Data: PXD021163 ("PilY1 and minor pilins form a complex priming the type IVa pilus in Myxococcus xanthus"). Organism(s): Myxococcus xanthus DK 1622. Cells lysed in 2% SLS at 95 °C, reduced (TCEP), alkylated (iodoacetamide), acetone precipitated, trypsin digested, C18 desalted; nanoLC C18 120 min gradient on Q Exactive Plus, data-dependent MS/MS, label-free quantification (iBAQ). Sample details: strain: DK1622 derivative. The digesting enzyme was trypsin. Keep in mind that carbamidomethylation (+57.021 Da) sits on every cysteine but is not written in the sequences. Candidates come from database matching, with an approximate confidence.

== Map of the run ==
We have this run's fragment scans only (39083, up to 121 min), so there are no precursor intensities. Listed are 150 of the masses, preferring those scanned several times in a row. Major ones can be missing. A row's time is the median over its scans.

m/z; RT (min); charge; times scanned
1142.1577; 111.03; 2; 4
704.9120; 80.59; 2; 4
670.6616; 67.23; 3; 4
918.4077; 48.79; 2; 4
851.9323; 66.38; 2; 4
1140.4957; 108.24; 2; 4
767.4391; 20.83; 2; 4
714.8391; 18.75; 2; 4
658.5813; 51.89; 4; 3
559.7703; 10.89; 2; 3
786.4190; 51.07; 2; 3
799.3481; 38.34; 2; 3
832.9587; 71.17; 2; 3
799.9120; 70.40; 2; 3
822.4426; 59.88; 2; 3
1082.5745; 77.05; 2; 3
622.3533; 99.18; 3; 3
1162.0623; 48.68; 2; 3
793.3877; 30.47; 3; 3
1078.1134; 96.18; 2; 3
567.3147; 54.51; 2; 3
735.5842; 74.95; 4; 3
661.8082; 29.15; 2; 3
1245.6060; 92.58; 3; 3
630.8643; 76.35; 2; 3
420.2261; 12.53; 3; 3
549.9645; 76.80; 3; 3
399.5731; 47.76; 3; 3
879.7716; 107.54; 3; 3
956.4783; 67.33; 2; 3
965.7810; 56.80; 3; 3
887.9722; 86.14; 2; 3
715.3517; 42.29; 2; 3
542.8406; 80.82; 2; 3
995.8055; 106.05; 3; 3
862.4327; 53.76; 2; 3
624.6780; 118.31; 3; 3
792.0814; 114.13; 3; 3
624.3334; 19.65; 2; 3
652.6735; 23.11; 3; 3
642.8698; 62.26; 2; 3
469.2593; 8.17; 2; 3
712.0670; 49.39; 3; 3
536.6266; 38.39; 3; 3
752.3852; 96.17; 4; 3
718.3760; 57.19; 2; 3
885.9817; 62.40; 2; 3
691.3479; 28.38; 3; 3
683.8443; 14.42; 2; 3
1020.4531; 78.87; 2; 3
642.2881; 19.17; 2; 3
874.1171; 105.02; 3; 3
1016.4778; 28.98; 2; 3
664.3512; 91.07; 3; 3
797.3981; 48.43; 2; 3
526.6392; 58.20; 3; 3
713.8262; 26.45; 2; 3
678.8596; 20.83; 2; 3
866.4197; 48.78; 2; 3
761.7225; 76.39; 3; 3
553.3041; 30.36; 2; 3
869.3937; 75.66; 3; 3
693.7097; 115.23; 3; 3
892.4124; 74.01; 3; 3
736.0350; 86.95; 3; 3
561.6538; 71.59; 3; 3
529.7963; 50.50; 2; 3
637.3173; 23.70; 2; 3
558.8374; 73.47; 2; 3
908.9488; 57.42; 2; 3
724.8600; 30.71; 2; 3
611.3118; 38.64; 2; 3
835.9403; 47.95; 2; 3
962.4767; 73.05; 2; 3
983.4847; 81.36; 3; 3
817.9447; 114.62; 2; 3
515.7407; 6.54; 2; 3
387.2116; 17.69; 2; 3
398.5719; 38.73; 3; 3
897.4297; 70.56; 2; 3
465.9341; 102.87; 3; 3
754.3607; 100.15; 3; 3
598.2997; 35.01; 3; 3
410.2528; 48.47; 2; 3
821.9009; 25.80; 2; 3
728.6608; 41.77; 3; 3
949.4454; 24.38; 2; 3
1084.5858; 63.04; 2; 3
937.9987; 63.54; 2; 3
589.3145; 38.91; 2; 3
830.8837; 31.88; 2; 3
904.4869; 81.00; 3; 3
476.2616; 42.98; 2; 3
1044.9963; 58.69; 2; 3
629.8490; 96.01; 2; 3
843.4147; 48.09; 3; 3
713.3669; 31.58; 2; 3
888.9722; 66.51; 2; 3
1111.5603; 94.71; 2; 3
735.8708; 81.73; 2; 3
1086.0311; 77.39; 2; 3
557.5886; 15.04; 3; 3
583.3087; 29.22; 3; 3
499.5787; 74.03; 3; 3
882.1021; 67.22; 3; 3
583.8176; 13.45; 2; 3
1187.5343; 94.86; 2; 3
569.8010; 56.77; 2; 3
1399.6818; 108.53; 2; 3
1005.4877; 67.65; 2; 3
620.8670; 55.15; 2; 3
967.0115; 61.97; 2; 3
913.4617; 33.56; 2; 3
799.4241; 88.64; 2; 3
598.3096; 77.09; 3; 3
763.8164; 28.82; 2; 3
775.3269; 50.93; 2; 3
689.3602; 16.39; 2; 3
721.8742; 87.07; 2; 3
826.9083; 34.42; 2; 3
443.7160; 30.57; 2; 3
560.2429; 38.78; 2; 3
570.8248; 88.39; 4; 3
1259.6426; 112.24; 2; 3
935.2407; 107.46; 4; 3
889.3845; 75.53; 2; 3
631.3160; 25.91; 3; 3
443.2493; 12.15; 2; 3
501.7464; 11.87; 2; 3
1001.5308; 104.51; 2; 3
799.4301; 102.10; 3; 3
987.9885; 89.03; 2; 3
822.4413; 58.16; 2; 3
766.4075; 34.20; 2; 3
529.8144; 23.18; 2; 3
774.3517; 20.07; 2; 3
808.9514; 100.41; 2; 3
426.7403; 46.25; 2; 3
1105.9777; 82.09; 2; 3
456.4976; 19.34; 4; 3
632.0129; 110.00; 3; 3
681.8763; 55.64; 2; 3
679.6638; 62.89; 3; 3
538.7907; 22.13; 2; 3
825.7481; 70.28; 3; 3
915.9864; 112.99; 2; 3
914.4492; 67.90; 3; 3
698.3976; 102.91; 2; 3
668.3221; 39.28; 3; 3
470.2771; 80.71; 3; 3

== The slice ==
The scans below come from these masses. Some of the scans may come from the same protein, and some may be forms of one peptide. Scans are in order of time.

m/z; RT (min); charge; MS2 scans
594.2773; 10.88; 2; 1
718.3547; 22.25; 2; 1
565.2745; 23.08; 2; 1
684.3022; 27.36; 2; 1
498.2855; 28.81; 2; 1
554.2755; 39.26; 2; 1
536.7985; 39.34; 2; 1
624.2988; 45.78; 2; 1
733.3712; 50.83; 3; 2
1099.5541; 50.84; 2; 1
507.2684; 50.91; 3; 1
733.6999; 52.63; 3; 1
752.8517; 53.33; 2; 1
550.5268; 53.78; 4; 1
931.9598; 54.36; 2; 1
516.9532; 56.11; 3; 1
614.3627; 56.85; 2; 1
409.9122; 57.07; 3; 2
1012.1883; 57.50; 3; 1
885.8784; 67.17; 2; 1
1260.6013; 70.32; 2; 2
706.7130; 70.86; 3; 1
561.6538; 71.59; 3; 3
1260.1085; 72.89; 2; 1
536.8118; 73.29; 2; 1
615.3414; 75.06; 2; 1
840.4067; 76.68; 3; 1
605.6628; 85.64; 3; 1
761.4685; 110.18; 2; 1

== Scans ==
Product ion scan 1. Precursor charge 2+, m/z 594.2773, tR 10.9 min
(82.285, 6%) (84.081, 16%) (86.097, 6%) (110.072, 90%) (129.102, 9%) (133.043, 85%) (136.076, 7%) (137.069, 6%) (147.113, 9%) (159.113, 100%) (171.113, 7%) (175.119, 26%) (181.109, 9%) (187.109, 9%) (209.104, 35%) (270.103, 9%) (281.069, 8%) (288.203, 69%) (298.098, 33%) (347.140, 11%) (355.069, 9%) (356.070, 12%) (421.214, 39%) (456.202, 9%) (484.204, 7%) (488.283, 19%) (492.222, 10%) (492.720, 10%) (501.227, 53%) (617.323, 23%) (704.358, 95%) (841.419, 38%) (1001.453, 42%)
Proposed peptide: SVCHSEAELR [99%]
Ions assigned: 175.119 y1 | 288.203 y2 | 488.283 y4 | 617.323 y5 | 704.358 y6 | 841.419 y7 | 421.214 y7++ | 1001.453 y8 | 501.227 y8++ | 187.109 b2 | 347.140 b3 | 484.204 b4 | 492.222 y8-H2O++ | 492.720 y8-NH3++ | 159.113 a2 | 456.202 a4 | 270.103 internal-CH-CO | 298.098 internal-CH | 86.097 imm L/I | 110.072 imm H | 133.043 imm C(cam)

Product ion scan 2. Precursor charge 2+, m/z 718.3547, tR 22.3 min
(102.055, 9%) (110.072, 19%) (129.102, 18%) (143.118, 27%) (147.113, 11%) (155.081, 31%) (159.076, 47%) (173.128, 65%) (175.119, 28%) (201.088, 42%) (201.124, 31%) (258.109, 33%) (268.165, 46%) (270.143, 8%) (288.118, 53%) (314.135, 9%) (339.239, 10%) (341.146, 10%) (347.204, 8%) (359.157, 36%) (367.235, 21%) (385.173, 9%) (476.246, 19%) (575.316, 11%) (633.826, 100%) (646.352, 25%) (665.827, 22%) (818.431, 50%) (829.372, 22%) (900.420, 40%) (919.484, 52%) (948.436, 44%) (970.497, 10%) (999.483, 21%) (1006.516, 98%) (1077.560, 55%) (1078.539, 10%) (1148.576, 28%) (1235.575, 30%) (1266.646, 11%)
Proposed peptide: TGEAASTTAAVEATR [99%]
Ions assigned: 175.119 y1 | 347.204 y3 | 476.246 y4 | 575.316 y5 | 646.352 y6 | 818.431 y8 | 919.484 y9 | 1006.516 y10 | 1077.560 y11 | 159.076 b2 | 288.118 b3 | 359.157 b4 | 341.146 b4-H2O | 201.088 internal-EA | 258.109 internal-GEA | 102.055 imm E
Probable second peptide in the scan: AVPGLVASQHSGEGK (2+), giving 147.113 y1 | 268.165 b3 | 900.420 y9 | 999.483 y10 | 1266.646 y13

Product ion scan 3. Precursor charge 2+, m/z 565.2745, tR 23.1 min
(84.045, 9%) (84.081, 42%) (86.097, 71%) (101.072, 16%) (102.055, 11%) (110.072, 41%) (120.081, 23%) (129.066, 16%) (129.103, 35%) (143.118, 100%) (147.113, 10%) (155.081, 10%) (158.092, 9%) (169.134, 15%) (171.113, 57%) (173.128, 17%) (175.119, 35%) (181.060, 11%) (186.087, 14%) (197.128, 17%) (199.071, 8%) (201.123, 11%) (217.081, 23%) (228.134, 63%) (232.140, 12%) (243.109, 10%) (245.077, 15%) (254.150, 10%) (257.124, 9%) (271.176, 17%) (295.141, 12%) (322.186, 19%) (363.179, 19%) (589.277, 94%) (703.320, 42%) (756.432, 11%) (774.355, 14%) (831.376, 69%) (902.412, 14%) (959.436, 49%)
Proposed peptide: GLGAGANPEMGR [99%]
Ions assigned: 175.119 y1 | 232.140 y2 | 363.179 y3 | 589.277 y5 | 703.320 y6 | 774.355 y7 | 831.376 y8 | 902.412 y9 | 959.436 y10 | 171.113 b2 | 228.134 b3 | 158.092 y1-NH3 | 143.118 a2 | 101.072 internal-GA-CO | 129.066 internal-GA | 186.087 internal-AN | 243.109 internal-GAN | 257.124 internal-GAGA | 84.045 imm E-H2O | 86.097 imm L/I | 102.055 imm E

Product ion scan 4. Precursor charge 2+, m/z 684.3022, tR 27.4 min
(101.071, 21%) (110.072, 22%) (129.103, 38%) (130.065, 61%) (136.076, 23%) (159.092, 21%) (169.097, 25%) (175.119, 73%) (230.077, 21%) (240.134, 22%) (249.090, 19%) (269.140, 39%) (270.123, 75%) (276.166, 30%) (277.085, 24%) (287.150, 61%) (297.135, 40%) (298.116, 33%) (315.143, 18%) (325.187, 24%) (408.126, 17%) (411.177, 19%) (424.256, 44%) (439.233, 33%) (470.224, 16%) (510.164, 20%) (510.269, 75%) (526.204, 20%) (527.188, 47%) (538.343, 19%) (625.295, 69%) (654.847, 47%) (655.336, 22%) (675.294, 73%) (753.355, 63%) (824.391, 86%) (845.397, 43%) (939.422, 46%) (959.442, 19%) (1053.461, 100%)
Proposed peptide: not identified

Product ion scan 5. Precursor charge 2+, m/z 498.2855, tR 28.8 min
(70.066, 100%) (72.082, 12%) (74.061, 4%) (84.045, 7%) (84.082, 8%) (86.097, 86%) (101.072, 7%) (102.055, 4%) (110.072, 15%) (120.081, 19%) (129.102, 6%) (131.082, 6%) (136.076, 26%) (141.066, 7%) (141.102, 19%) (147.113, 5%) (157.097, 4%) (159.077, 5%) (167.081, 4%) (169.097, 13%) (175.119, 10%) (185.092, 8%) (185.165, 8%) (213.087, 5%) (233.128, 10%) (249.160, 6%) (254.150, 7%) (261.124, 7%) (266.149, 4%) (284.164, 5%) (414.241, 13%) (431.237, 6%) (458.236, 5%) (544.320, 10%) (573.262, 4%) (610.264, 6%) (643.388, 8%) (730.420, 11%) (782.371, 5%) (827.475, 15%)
Proposed peptide: PAPSVLANAR [99%]
Ions assigned: 175.119 y1 | 431.237 y4 | 544.320 y5 | 643.388 y6 | 730.420 y7 | 827.475 y8 | 414.241 y8++ | 169.097 b2 | 266.149 b3 | 141.102 a2 | 157.097 internal-PS-CO | 167.081 internal-PS-H2O | 185.092 internal-PS | 70.066 imm P | 72.082 imm V | 86.097 imm L/I

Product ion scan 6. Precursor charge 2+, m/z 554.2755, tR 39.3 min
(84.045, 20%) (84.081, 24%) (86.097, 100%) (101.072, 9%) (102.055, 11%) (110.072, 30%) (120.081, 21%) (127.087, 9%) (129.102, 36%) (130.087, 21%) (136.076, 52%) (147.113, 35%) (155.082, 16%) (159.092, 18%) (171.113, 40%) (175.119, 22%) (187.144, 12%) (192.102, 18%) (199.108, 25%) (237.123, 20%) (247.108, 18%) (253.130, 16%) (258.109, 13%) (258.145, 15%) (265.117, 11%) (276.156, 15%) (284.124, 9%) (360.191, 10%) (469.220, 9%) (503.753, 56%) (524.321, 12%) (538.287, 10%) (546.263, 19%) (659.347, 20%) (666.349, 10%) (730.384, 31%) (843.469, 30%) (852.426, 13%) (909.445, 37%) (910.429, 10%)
Proposed peptide: TPGWQYVEK [99%]
Ions assigned: 147.113 y1 | 276.156 y2 | 538.287 y4 | 666.349 y5 | 852.426 y6 | 909.445 y7 | 503.753 y8++ | 199.108 b2 | 129.102 y1-H2O | 130.087 y1-NH3 | 258.145 y2-H2O | 171.113 a2 | 469.220 internal-PGWQ | 84.045 imm E-H2O | 84.081 imm K-NH3 | 101.072 imm Q | 102.055 imm E | 136.076 imm Y | 159.092 imm W
Probable second peptide in the scan: YTLAINEGAR (2+), giving 175.119 y1 | 265.117 b2 | 546.263 y5 | 659.347 y6 | 730.384 y7 | 843.469 y8

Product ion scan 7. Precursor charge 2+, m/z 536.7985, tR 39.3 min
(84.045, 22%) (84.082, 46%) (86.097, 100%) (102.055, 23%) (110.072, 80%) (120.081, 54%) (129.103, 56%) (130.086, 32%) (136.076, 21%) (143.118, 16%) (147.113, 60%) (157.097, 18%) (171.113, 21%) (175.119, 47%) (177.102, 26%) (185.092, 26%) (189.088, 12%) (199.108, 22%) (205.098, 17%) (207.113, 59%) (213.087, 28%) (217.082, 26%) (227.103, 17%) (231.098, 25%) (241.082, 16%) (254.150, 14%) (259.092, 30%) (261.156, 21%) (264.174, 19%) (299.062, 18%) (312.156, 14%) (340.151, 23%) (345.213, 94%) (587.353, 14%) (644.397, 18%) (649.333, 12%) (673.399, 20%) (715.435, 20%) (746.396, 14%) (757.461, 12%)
Proposed peptide: EEVASLVPTK [99%]
Ions assigned: 147.113 y1 | 345.213 y3 | 644.397 y6 | 715.435 y7 | 259.092 b2 | 129.103 y1-H2O | 130.086 y1-NH3 | 241.082 b2-H2O | 340.151 b3-H2O | 102.055 a1 | 231.098 a2 | 84.045 imm E-H2O | 84.082 imm K-NH3 | 86.097 imm L/I

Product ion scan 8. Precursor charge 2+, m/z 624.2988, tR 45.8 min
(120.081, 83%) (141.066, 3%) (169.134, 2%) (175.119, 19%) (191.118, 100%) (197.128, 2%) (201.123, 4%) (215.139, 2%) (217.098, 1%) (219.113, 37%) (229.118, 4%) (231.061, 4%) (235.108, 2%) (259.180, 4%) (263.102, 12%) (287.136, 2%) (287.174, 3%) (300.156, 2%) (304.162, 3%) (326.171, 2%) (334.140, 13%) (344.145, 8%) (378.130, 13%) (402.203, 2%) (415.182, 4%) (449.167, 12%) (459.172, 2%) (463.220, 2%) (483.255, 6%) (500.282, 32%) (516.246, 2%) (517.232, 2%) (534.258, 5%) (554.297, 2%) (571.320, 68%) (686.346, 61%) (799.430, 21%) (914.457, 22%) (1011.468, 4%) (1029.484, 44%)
Proposed peptide: AFDDLDAPVER [99%]
Ions assigned: 175.119 y1 | 304.162 y2 | 500.282 y4 | 571.320 y5 | 686.346 y6 | 799.430 y7 | 914.457 y8 | 1029.484 y9 | 219.113 b2 | 334.140 b3 | 449.167 b4 | 287.136 y2-NH3 | 483.255 y4-NH3 | 554.297 y5-NH3 | 1011.468 y9-H2O | 191.118 a2 | 169.134 internal-PV-CO | 197.128 internal-PV | 201.123 internal-DL-CO | 229.118 internal-DL | 231.061 internal-DD | 235.108 internal-FD-CO | 263.102 internal-FD | 300.156 internal-LDA | 326.171 internal-PVE | 344.145 internal-DDL | 378.130 internal-FDD | 415.182 internal-DLDA | 459.172 internal-DDLD | 120.081 imm F

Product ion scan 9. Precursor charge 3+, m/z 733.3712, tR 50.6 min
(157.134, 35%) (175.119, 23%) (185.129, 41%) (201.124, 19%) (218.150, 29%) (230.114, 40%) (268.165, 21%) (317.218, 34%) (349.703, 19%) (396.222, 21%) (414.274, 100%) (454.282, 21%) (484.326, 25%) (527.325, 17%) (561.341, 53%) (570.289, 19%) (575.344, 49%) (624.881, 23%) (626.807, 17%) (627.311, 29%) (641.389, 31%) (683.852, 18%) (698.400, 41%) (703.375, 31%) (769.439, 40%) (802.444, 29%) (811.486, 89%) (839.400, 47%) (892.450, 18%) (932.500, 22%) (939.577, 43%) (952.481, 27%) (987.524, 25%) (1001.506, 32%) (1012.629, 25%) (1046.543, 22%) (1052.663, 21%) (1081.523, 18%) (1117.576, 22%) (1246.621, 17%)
Proposed peptide: LSSQHSQALEANYAHFPGLK [99%]
Ions assigned: 317.218 y3 | 414.274 y4 | 561.341 y5 | 698.400 y6 | 349.703 y6++ | 769.439 y7 | 932.500 y8 | 1046.543 y9 | 1117.576 y10 | 1246.621 y11 | 201.124 b2 | 839.400 b8 | 952.481 b9 | 1081.523 b10 | 268.165 internal-PGL

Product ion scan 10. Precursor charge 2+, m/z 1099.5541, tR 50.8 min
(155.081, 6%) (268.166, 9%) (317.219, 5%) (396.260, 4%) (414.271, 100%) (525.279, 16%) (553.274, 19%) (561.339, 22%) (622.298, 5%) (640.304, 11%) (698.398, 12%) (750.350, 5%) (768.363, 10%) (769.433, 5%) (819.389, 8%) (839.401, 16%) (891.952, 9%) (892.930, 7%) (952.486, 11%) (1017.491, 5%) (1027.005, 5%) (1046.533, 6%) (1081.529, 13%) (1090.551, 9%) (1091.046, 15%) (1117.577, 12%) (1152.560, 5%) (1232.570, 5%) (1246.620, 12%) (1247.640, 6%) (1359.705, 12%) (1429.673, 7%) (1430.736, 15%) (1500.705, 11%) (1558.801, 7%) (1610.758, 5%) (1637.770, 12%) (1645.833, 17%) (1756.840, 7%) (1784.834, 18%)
Same neutral mass as scan 9, in a different charge state and at about the same time. Shared peaks include that scan's y3, y4, y5, y6, y7, y9, y10 and y11.
Proposed peptide: LSSQHSQALEANYAHFPGLK [99%]
Ions assigned: 317.219 y3 | 414.271 y4 | 561.339 y5 | 698.398 y6 | 769.433 y7 | 1046.533 y9 | 1117.577 y10 | 1246.620 y11 | 1359.705 y12 | 1430.736 y13 | 1558.801 y14 | 1645.833 y15 | 891.952 y16++ | 553.274 b5 | 640.304 b6 | 768.363 b7 | 839.401 b8 | 952.486 b9 | 1081.529 b10 | 1152.560 b11 | 1429.673 b13 | 1500.705 b14 | 1637.770 b15 | 819.389 b15++ | 1784.834 b16 | 892.930 b16++ | 396.260 y4-H2O | 622.298 b6-H2O | 750.350 b7-H2O | 1017.491 b19-H2O++ | 525.279 a5 | 1756.840 a16 | 1090.551 precursor-H2O++ | 1091.046 precursor-NH3++ | 155.081 internal-PG | 268.166 internal-PGL

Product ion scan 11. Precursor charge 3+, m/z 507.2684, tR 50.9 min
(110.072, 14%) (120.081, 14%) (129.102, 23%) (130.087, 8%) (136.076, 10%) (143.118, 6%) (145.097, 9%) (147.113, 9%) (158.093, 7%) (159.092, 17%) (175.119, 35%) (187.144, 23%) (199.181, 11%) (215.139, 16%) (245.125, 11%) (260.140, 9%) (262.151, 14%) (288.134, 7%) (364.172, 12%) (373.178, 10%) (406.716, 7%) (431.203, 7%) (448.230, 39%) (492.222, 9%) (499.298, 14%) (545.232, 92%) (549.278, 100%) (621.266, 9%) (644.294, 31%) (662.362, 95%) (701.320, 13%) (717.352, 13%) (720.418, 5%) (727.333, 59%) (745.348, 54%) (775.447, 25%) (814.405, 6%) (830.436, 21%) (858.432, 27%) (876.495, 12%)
Proposed peptide: REGSDVTIITWSR [99%]
Ions assigned: 175.119 y1 | 262.151 y2 | 448.230 y3 | 549.278 y4 | 662.362 y5 | 775.447 y6 | 876.495 y7 | 545.232 b5 | 745.348 b7 | 373.178 b7++ | 858.432 b8 | 158.093 y1-NH3 | 245.125 y2-NH3 | 431.203 y3-NH3 | 727.333 b7-H2O | 364.172 b7-H2O++ | 717.352 a7 | 830.436 a8 | 187.144 internal-TI-CO | 215.139 internal-TI | 260.140 internal-TW-CO | 288.134 internal-TW | 159.092 imm W

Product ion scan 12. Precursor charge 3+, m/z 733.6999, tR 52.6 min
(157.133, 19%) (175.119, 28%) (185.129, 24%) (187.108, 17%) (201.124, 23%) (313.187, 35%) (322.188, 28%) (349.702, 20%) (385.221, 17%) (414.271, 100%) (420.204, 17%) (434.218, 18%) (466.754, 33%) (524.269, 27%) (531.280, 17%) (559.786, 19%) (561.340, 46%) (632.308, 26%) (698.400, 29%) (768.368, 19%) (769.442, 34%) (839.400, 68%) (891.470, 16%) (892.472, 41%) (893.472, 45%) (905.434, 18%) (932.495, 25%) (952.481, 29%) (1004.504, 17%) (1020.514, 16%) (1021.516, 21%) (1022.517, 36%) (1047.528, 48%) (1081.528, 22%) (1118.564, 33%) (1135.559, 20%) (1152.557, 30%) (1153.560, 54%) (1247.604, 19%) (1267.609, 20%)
Against scan 10, the neutral mass is about 0.98 Da heavier. The peaks in common include that scan's b8, b9, b10, b11, y4, y5, y6 and y7. Shifted by that mass: scan 10's y9 to 1047.528, y10 to 1118.564, y11 to 1247.604.
Proposed peptide: LSSQHSQALEAN[Deamidated]YAHFPGLK [99%]
Ions assigned: 414.271 y4 | 561.340 y5 | 698.400 y6 | 349.702 y6++ | 769.442 y7 | 385.221 y7++ | 932.495 y8 | 466.754 y8++ | 1047.528 y9 | 524.269 y9++ | 1118.564 y10 | 559.786 y10++ | 1247.604 y11 | 201.124 b2 | 768.368 b7 | 839.400 b8 | 420.204 b8++ | 952.481 b9 | 1081.528 b10 | 1152.557 b11 | 157.133 internal-AL-CO | 185.129 internal-AL | 313.187 internal-QAL

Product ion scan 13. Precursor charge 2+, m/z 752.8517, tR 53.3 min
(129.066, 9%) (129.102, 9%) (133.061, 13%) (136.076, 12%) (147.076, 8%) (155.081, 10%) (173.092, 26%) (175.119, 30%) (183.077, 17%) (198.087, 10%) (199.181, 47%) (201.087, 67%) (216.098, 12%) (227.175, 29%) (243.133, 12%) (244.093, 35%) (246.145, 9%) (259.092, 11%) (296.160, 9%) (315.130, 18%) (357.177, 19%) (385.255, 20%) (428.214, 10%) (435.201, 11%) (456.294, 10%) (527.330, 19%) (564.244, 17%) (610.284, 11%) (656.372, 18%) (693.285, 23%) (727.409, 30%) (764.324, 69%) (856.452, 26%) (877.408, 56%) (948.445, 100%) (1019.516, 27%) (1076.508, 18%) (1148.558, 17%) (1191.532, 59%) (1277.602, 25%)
Proposed peptide: EALN[Deamidated]QALAEEMER [98%]
Ions assigned: 175.119 y1 | 435.201 y3 | 564.244 y4 | 693.285 y5 | 764.324 y6 | 877.408 y7 | 948.445 y8 | 1076.508 y9 | 1191.532 y10 | 201.087 b2 | 183.077 b2-H2O | 296.160 b3-H2O | 610.284 b6-H2O | 173.092 a2 | 216.098 internal-N[Deamidated]Q-CO | 244.093 internal-N[Deamidated]Q | 259.092 internal-EE | 315.130 internal-N[Deamidated]QA | 357.177 internal-LN[Deamidated]Q | 428.214 internal-ALN[Deamidated]Q

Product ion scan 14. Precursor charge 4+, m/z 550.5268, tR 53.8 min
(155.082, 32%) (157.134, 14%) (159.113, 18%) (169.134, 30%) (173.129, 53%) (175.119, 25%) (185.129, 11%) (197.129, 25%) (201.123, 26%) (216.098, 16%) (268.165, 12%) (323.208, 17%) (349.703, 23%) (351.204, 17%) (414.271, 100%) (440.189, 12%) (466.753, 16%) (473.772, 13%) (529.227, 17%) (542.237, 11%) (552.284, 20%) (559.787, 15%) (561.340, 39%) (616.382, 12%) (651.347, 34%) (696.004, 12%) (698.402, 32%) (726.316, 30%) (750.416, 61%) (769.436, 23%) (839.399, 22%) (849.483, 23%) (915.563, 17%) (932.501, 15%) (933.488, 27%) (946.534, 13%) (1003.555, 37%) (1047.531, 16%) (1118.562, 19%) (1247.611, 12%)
Same neutral mass as scan 12, in a different charge state. The peaks in common include that scan's y6++, y7, y8, y8++, y9, y10, y10++ and y11.
Proposed peptide: LSSQHSQALEAN[Deamidated]YAHFPGLK [99%]
Ions assigned: 159.113 y3++ | 414.271 y4 | 561.340 y5 | 698.402 y6 | 349.703 y6++ | 769.436 y7 | 932.501 y8 | 466.753 y8++ | 1047.531 y9 | 1118.562 y10 | 559.787 y10++ | 1247.611 y11 | 696.004 y19+++ | 201.123 b2 | 839.399 b8 | 173.129 a2 | 155.082 internal-PG | 157.134 internal-AL-CO | 185.129 internal-AL | 216.098 internal-SQ | 268.165 internal-PGL | 440.189 internal-SSQH

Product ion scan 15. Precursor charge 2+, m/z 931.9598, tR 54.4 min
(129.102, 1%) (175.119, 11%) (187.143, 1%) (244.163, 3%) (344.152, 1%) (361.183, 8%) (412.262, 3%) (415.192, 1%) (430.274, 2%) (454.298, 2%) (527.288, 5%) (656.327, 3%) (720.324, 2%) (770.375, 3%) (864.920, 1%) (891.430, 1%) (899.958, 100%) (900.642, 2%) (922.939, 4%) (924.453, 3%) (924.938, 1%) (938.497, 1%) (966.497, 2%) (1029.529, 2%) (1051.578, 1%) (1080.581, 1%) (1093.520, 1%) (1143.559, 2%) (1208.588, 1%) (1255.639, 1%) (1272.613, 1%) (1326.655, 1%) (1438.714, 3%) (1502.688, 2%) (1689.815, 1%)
Proposed peptide: AAIRDENPVLM[Oxidation]FEGER [45%] / AAIRDENPVIM[Oxidation]FEGER [45%]
Ions assigned for the leading candidate: 175.119 y1 | 361.183 y3 | 1093.520 y9 | 412.262 b4 | 527.288 b5 | 656.327 b6 | 770.375 b7 | 966.497 b9 | 344.152 y3-NH3 | 720.324 y6-CH4SO | 1029.529 y9-CH4SO | 1272.613 y11-CH4SO | 1208.588 b11-H2O | 1438.714 b13-CH4SO | 938.497 a9 | 922.939 precursor-H2O++

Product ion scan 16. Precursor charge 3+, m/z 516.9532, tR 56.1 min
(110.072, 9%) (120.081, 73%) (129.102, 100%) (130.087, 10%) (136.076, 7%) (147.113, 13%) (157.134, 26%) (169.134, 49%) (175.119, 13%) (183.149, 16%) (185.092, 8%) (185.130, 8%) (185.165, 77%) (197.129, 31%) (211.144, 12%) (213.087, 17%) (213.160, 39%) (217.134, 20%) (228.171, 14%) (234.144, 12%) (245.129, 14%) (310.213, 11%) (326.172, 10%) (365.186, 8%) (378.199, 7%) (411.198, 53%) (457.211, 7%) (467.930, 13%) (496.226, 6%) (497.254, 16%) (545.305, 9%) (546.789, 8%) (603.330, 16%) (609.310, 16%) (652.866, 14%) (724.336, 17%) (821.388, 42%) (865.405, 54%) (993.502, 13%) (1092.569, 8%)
Proposed peptide: FPVIVKPNFEGSSK [99%]
Ions assigned: 147.113 y1 | 234.144 y2 | 378.199 y4 | 865.405 y8 | 993.502 y9 | 497.254 y9++ | 1092.569 y10 | 546.789 y10++ | 603.330 y11++ | 652.866 y12++ | 467.930 y13+++ | 245.129 b2 | 129.102 y1-H2O | 130.087 y1-NH3 | 217.134 a2 | 310.213 internal-PVI | 120.081 imm F

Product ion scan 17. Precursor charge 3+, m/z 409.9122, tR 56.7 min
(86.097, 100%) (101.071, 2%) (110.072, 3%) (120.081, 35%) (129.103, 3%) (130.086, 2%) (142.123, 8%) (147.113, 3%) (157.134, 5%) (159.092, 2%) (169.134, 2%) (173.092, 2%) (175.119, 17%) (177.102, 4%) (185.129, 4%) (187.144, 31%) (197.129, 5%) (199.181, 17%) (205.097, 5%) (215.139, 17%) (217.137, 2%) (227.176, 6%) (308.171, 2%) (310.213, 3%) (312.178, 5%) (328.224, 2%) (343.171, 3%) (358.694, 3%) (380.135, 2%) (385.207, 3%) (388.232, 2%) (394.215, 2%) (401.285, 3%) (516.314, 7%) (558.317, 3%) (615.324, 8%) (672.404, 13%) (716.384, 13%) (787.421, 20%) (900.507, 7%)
Proposed peptide: ITIIATGFVHR [99%]
Ions assigned: 175.119 y1 | 312.178 y2 | 558.317 y4 | 308.171 y5++ | 716.384 y6 | 358.694 y6++ | 787.421 y7 | 394.215 y7++ | 900.507 y8 | 215.139 b2 | 328.224 b3 | 385.207 y7-H2O++ | 197.129 b2-H2O | 310.213 b3-H2O | 187.144 a2 | 157.134 internal-IA-CO | 173.092 internal-AT | 177.102 internal-GF-CO | 185.129 internal-IA | 199.181 internal-II-CO | 205.097 internal-GF | 227.176 internal-II | 86.097 imm L/I | 110.072 imm H | 120.081 imm F

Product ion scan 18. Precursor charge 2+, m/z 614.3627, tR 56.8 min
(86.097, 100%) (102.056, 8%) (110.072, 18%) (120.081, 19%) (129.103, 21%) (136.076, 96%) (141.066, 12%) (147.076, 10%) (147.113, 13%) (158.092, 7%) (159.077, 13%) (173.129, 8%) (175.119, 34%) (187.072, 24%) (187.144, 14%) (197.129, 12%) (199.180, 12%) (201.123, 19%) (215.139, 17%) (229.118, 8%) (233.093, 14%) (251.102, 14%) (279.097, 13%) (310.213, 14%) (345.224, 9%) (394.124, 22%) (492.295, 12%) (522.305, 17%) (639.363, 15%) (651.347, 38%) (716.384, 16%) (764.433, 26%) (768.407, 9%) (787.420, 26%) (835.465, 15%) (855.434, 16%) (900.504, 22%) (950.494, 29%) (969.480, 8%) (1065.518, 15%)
The same neutral mass as scan 17, at another charge and at about the same time. Shared peaks include that scan's b2, y1, y6, y7 and y8.
Proposed peptide: ITIIATGFVHR [99%]
Ions assigned: 175.119 y1 | 716.384 y6 | 787.420 y7 | 900.504 y8 | 215.139 b2 | 158.092 y1-NH3 | 197.129 b2-H2O | 310.213 b3-H2O | 187.144 a2 | 86.097 imm L/I | 110.072 imm H | 120.081 imm F

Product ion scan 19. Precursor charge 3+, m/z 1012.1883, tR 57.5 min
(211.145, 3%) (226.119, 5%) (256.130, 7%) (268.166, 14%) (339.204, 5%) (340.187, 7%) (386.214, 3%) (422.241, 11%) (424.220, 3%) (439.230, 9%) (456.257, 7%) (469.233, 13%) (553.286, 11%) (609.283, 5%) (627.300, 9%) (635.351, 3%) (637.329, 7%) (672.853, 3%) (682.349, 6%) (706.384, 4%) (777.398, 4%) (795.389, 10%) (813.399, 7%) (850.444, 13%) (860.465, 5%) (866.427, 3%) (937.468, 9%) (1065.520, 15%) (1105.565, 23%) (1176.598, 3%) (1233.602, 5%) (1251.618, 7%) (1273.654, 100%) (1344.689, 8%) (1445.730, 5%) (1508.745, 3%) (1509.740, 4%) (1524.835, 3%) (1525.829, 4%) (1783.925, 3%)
Proposed peptide: SVPLEEGTPAAAQPVAATAPAPASPAPEPSPR [90%]
Ions assigned: 456.257 y4 | 682.349 y6 | 850.444 y8 | 937.468 y9 | 469.233 y9++ | 1105.565 y11 | 553.286 y11++ | 1176.598 y12 | 1273.654 y13 | 637.329 y13++ | 1344.689 y14 | 672.853 y14++ | 1445.730 y15 | 1783.925 y19 | 813.399 b8 | 1251.618 b13 | 439.230 y4-NH3 | 795.389 b8-H2O | 1233.602 b13-H2O | 211.145 internal-PL | 226.119 internal-QP | 256.130 internal-GTP | 268.166 internal-PVA | 339.204 internal-PVAA | 340.187 internal-PLE | 424.220 internal-PAPAS | 627.300 internal-PLEEGT

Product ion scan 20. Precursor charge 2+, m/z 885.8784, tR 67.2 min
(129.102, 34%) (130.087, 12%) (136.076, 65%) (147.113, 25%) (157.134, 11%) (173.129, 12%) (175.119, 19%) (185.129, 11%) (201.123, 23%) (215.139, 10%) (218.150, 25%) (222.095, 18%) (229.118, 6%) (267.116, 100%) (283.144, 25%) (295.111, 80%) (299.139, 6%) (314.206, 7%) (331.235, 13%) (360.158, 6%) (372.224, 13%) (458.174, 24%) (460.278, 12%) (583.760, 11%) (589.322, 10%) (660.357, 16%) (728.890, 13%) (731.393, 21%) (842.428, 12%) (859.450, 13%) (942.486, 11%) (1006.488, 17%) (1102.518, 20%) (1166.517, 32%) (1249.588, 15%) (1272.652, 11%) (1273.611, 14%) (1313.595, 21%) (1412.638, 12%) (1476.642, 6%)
Proposed peptide: MYYFCM[Oxidation]QAAEELAK [99%]
Ions assigned: 147.113 y1 | 218.150 y2 | 331.235 y3 | 460.278 y4 | 589.322 y5 | 660.357 y6 | 731.393 y7 | 859.450 y8 | 1006.488 y9 | 1166.517 y10 | 583.760 y10++ | 1313.595 y11 | 1476.642 y12 | 295.111 b2 | 458.174 b3 | 129.102 y1-H2O | 130.087 y1-NH3 | 201.123 y2-NH3 | 314.206 y3-NH3 | 842.428 y8-NH3 | 942.486 y9-CH4SO | 1102.518 y10-CH4SO | 1249.588 y11-CH4SO | 267.116 a2 | 157.134 internal-LA-CO | 185.129 internal-LA | 136.076 imm Y

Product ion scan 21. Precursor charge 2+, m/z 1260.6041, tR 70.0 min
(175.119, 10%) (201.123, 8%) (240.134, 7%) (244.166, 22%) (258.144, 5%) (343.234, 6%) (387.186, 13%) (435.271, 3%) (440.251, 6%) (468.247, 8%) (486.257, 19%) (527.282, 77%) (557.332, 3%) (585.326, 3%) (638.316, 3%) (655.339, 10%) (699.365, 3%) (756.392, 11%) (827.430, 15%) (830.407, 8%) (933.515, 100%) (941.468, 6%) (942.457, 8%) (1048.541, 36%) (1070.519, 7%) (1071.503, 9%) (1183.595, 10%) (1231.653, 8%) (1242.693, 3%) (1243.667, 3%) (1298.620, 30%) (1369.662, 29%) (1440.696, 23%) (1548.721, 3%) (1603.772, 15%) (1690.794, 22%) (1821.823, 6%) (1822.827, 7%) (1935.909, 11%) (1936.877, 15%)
Proposed peptide: VTGLDVNMSYAAN[Deamidated]LENATQPDAPK [95%]
Ions assigned: 244.166 y2 | 527.282 y5 | 655.339 y6 | 756.392 y7 | 827.430 y8 | 941.468 y9 | 1070.519 y10 | 1183.595 y11 | 1298.620 y12 | 1369.662 y13 | 1440.696 y14 | 1603.772 y15 | 1690.794 y16 | 1821.823 y17 | 201.123 b2 | 258.144 b3 | 486.257 b5 | 585.326 b6 | 699.365 b7 | 830.407 b8 | 638.316 y6-NH3 | 240.134 b3-H2O | 468.247 b5-H2O | 557.332 a6 | 387.186 internal-TGLD | 1822.827 y17 isotope

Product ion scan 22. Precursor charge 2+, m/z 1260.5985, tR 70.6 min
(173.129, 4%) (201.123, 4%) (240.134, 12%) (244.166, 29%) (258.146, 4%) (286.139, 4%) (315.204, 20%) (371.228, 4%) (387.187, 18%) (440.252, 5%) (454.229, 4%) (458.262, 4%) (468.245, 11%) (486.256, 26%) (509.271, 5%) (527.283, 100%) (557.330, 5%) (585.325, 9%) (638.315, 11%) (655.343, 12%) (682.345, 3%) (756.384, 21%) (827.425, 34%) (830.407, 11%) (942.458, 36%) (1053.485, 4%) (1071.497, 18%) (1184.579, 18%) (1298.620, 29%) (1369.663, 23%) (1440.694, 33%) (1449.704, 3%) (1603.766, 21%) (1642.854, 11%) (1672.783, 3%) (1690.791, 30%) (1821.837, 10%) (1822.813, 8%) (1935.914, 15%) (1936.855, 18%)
The same precursor as scan 21. A modification may sit on another residue here, which would move the fragments between the two sites. The peaks in common include scan 21's y7, y8, y12, y13, y14, y15, y16 and y17.
Proposed peptide: VTGLDVNMSYAANLEN[Deamidated]ATQPDAPK [99%]
Ions assigned: 244.166 y2 | 315.204 y3 | 527.283 y5 | 655.343 y6 | 756.384 y7 | 827.425 y8 | 942.458 y9 | 1071.497 y10 | 1184.579 y11 | 1298.620 y12 | 1369.663 y13 | 1440.694 y14 | 1603.766 y15 | 1690.791 y16 | 1821.837 y17 | 201.123 b2 | 258.146 b3 | 371.228 b4 | 486.256 b5 | 585.325 b6 | 830.407 b8 | 1449.704 b14 | 509.271 y5-H2O | 638.315 y6-NH3 | 1053.485 y10-H2O | 1672.783 y16-H2O | 240.134 b3-H2O | 468.245 b5-H2O | 682.345 b7-NH3 | 173.129 a2 | 458.262 a5 | 557.330 a6 | 286.139 internal-GLD | 387.187 internal-TGLD

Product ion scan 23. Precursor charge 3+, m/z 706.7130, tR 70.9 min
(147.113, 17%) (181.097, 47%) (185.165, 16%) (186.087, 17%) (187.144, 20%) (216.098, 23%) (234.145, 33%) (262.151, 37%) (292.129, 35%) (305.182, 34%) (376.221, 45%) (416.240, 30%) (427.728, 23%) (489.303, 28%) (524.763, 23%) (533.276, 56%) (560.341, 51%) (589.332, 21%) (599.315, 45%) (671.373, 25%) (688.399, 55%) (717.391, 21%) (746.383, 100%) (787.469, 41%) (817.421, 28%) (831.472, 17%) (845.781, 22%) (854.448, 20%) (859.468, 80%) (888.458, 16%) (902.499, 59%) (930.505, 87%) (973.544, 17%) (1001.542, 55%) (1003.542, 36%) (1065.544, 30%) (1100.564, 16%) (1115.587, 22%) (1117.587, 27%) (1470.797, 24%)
Proposed peptide: LDRVDFIAANTDVQALAASK [99%]
Ions assigned: 147.113 y1 | 234.145 y2 | 305.182 y3 | 376.221 y4 | 489.303 y5 | 560.341 y6 | 688.399 y7 | 787.469 y8 | 902.499 y9 | 1003.542 y10 | 1117.587 y11 | 599.315 b5 | 746.383 b6 | 859.468 b7 | 930.505 b8 | 1001.542 b9 | 1115.587 b10 | 671.373 y7-NH3 | 1100.564 y11-NH3 | 831.472 a7 | 973.544 a9 | 186.087 internal-AN | 216.098 internal-NT
Probable second peptide in the scan: YQTLADRPLQVTLFDPNHQVVESR (4+), giving 262.151 y2 | 292.129 b2 | 589.332 y5 | 717.391 y6 | 854.448 y7 | 1065.544 y9

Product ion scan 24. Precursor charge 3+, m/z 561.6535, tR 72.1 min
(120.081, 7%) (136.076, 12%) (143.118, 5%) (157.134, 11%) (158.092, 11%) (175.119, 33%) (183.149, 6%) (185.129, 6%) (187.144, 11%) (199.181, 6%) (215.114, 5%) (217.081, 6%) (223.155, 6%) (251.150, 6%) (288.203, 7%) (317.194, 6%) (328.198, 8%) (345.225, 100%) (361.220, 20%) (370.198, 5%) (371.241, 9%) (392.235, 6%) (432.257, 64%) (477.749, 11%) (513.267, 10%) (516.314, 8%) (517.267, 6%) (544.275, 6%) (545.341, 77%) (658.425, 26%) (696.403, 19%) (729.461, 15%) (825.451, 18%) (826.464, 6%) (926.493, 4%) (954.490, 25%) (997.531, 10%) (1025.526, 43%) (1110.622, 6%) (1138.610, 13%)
Proposed peptide: TLRPLDEEAILASVR [99%]
Ions assigned: 175.119 y1 | 361.220 y3 | 432.257 y4 | 545.341 y5 | 658.425 y6 | 729.461 y7 | 371.241 b3 | 696.403 b6 | 825.451 b7 | 954.490 b8 | 477.749 b8++ | 1025.526 b9 | 513.267 b9++ | 1138.610 b10 | 158.092 y1-NH3 | 187.144 a2 | 926.493 a8 | 997.531 a9 | 1110.622 a10 | 157.134 internal-AI-CO | 185.129 internal-AI

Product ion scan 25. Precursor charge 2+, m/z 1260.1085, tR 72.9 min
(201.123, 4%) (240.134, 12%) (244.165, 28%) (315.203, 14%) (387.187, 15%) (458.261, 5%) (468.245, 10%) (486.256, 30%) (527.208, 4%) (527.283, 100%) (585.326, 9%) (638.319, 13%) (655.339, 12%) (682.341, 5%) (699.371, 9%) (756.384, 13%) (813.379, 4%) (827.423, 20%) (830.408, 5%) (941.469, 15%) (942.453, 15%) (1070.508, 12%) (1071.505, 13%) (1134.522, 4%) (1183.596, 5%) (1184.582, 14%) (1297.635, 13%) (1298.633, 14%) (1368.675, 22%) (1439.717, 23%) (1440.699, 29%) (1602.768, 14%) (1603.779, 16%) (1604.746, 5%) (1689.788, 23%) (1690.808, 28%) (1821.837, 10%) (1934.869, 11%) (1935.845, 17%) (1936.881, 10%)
Compared with scan 22, the neutral mass is about 0.98 Da lighter. Shared peaks include that scan's b6, b8, y2, y3, y5, y6, y7 and y8. Moved by the same mass: that scan's y9 to 941.469, y10 to 1070.508, y11 to 1183.596, y12 to 1297.635, y13 to 1368.675.
Proposed peptide: VTGLDVNMSYAANLENATQPDAPK [99%]
Ions assigned: 244.165 y2 | 315.203 y3 | 527.283 y5 | 655.339 y6 | 756.384 y7 | 827.423 y8 | 941.469 y9 | 1070.508 y10 | 1183.596 y11 | 1297.635 y12 | 1368.675 y13 | 1439.717 y14 | 1602.768 y15 | 1689.788 y16 | 1934.869 y18 | 201.123 b2 | 486.256 b5 | 585.326 b6 | 699.371 b7 | 830.408 b8 | 638.319 y6-NH3 | 240.134 b3-H2O | 468.245 b5-H2O | 682.341 b7-NH3 | 813.379 b8-NH3 | 1134.522 b11-NH3 | 458.261 a5 | 387.187 internal-TGLD | 1071.505 y10 isotope | 1298.633 y12 isotope | 1603.779 y15 isotope

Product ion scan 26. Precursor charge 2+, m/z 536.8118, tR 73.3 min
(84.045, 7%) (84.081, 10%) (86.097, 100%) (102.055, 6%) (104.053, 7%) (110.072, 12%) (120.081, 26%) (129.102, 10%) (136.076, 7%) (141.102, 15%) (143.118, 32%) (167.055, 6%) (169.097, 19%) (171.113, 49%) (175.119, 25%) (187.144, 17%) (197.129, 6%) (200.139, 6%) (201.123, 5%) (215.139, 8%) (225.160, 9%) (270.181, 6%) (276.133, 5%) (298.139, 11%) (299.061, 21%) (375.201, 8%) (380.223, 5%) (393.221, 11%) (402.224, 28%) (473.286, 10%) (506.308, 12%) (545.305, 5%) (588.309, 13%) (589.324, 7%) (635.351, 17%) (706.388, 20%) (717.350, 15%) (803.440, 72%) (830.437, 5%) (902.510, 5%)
Proposed peptide: GLVPAEIFAR [99%]
Ions assigned: 175.119 y1 | 393.221 y3 | 506.308 y4 | 635.351 y5 | 706.388 y6 | 803.440 y7 | 402.224 y7++ | 902.510 y8 | 171.113 b2 | 270.181 b3 | 143.118 a2 | 141.102 internal-PA-CO | 169.097 internal-PA | 197.129 internal-VP | 298.139 internal-PAE | 84.045 imm E-H2O | 86.097 imm L/I | 102.055 imm E | 120.081 imm F

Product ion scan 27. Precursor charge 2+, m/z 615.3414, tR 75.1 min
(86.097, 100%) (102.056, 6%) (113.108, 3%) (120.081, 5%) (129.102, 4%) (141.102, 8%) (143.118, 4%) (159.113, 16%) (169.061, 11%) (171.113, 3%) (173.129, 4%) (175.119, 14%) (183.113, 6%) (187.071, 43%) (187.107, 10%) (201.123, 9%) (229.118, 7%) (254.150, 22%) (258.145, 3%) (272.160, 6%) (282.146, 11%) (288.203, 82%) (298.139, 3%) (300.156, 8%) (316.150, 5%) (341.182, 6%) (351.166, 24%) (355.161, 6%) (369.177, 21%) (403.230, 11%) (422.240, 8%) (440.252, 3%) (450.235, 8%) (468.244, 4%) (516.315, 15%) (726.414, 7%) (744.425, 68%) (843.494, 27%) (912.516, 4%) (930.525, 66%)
Proposed peptide: EGISVEVLDLR [99%]
Ions assigned: 175.119 y1 | 288.203 y2 | 403.230 y3 | 516.315 y4 | 744.425 y6 | 843.494 y7 | 930.525 y8 | 187.071 b2 | 300.156 b3 | 726.414 y6-H2O | 912.516 y8-H2O | 169.061 b2-H2O | 282.146 b3-H2O | 369.177 b4-H2O | 468.244 b5-H2O | 102.056 a1 | 272.160 a3 | 143.118 internal-GI-CO | 159.113 internal-SV-CO | 171.113 internal-GI | 173.129 internal-IS-CO | 183.113 internal-IS-H2O | 187.107 internal-SV | 201.123 internal-IS | 229.118 internal-VE | 258.145 internal-GIS | 298.139 internal-SVE-H2O | 316.150 internal-SVE | 86.097 imm L/I

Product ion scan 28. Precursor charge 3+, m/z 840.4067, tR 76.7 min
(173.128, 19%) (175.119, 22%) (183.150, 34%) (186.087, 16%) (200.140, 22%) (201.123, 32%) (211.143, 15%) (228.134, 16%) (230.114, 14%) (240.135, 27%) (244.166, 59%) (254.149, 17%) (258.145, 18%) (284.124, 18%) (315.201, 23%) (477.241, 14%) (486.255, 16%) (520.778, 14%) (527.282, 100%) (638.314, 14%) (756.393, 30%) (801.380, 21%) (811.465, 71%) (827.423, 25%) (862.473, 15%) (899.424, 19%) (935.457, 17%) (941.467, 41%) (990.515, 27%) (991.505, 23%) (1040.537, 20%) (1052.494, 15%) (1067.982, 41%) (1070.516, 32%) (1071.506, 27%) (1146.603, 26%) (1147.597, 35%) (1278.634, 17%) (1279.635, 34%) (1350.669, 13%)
The same neutral mass as scan 25, at another charge, but 4 min later. The peaks in common include that scan's b5, y2, y3, y5, y7, y8, y9 and y10.
Proposed peptide: VTGLDVNMSYAANLENATQPDAPK [90%]
Ions assigned: 244.166 y2 | 315.201 y3 | 527.282 y5 | 756.393 y7 | 827.423 y8 | 941.467 y9 | 1070.516 y10 | 201.123 b2 | 258.145 b3 | 486.255 b5 | 638.314 y6-NH3 | 1052.494 y10-H2O | 1279.635 y12-H2O | 1350.669 y13-H2O | 240.135 b3-H2O | 899.424 b9-H2O | 173.128 a2 | 186.087 internal-AN | 200.140 internal-NL-CO | 228.134 internal-NL | 230.114 internal-TQ | 284.124 internal-PDA

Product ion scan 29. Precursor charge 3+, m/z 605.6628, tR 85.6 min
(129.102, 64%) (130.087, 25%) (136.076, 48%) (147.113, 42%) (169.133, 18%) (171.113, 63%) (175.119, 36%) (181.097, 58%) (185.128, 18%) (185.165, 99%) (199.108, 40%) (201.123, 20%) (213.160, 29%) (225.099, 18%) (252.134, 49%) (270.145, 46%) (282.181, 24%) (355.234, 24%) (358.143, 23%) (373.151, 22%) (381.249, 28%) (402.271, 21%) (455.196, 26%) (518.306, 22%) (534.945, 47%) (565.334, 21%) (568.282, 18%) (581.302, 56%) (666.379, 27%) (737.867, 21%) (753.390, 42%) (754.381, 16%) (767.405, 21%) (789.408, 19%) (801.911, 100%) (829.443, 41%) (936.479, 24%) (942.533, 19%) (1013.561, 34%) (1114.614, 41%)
Proposed peptide: VLPPMEIVFLDREEK [90%]
Ions assigned: 147.113 y1 | 789.408 y6 | 936.479 y7 | 753.390 y12++ | 801.911 y13++ | 534.945 y13+++ | 213.160 b2 | 129.102 y1-H2O | 130.087 y1-NH3 | 185.165 a2 | 358.143 internal-PME | 455.196 internal-PPME | 568.282 internal-PPMEI

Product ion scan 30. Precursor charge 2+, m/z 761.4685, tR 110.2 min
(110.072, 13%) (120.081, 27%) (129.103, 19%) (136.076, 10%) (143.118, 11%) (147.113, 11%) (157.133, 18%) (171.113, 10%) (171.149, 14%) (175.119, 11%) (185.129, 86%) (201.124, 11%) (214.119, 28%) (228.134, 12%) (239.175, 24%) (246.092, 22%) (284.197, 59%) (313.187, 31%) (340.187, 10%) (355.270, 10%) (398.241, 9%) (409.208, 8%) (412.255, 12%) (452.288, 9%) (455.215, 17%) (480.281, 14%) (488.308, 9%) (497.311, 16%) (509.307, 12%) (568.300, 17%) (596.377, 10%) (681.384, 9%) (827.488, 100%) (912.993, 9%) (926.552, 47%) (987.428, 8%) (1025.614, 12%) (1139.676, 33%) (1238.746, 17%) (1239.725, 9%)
Proposed peptide: LAVVNVVPLEDLLK [99%]
Ions assigned: 147.113 y1 | 488.308 y4 | 827.488 y7 | 926.552 y8 | 1139.676 y10 | 1238.746 y11 | 185.129 b2 | 284.197 b3 | 497.311 b5 | 596.377 b6 | 129.103 y1-H2O | 355.270 y3-H2O | 480.281 b5-NH3 | 157.133 a2 | 143.118 internal-AV-CO | 171.113 internal-AV | 214.119 internal-VN | 313.187 internal-VVN | 340.187 internal-PLE | 412.255 internal-VVNV | 455.215 internal-PLED | 568.300 internal-PLEDL | 681.384 internal-PLEDLL

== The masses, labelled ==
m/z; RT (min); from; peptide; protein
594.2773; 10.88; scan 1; SVCHSEAELR; D-alanine-D-alanine ligase family protein (Q1D4Z8)
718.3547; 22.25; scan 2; TGEAASTTAAVEATR; Sporulation stage II protein D amidase enhancer LytB N-terminal domain-containing protein (A0AAE6KSE2)
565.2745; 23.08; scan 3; GLGAGANPEMGR; ftsZ
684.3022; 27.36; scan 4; unassigned; -
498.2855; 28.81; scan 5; PAPSVLANAR; ftsZ
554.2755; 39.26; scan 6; TPGWQYVEK; D-alanine-D-alanine ligase family protein (Q1D4Z8)
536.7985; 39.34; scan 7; EEVASLVPTK; ftsZ
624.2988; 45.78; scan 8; AFDDLDAPVER; pdhB
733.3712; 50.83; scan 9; LSSQHSQALEANYAHFPGLK; pdhB
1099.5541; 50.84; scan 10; LSSQHSQALEANYAHFPGLK; pdhB
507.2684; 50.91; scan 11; REGSDVTIITWSR; pdhB
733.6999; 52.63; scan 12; LSSQHSQALEAN[Deamidated]YAHFPGLK; pdhB
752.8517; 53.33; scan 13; EALN[Deamidated]QALAEEMER; pdhB
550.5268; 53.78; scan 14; LSSQHSQALEAN[Deamidated]YAHFPGLK; pdhB
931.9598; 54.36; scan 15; AAIRDENPVLM[Oxidation]FEGER (I or L uncertain); pdhB
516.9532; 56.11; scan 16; FPVIVKPNFEGSSK; D-alanine-D-alanine ligase family protein (Q1D4Z8)
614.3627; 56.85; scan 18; ITIIATGFVHR; ftsZ
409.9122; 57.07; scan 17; ITIIATGFVHR; ftsZ
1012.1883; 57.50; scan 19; SVPLEEGTPAAAQPVAATAPAPASPAPEPSPR; D-alanine-D-alanine ligase family protein (Q1D4Z8)
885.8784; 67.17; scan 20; MYYFCM[Oxidation]QAAEELAK; pdhB
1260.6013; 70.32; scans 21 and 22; VTGLDVNMSYAANLEN[Deamidated]ATQPDAPK; pdhB
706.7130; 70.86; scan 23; LDRVDFIAANTDVQALAASK; ftsZ
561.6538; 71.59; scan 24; TLRPLDEEAILASVR; pdhB
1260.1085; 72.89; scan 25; VTGLDVNMSYAANLENATQPDAPK; pdhB
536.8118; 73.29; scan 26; GLVPAEIFAR; Sporulation stage II protein D amidase enhancer LytB N-terminal domain-containing protein (A0AAE6KSE2)
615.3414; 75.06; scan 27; EGISVEVLDLR; pdhB
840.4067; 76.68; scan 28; VTGLDVNMSYAANLENATQPDAPK; pdhB
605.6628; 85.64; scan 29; VLPPMEIVFLDREEK; D-alanine-D-alanine ligase family protein (Q1D4Z8)
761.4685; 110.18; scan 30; LAVVNVVPLEDLLK; Sporulation stage II protein D amidase enhancer LytB N-terminal domain-containing protein (A0AAE6KSE2)

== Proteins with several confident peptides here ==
- Scans 1, 6, 16, 19 and 29: 5 peptides of D-alanine-D-alanine ligase family protein (MXAN_4097, Q1D4Z8). These scans cover residues 119-127, 138-151, 508-517, 554-568 and 693-724 of its 729 residues.
- Scans 2, 26 and 30: 3 peptides of Sporulation stage II protein D amidase enhancer LytB N-terminal domain-containing protein (BHS09_14715, A0AAE6KSE2). These scans cover residues 367-390 and 435-449 of its 660 residues.
- Scans 3, 5, 7, 17, 18 and 23: 5 peptides of Cell division protein FtsZ (ftsZ, Q1D0T7). These scans cover residues 34-53, 67-78, 308-318 and 337-356 of its 405 residues.
- Scans 8, 9, 10, 11, 12, 13, 14, 15, 20, 21, 22, 24, 25, 27 and 28: 9 peptides of Pyruvate dehydrogenase complex, E1 component, pyruvate dehydrogenase, beta subunit (pdhB, Q1D8Y7). These scans cover residues 8-20, 125-144, 160-175, 199-251 and 280-314 of its 328 residues.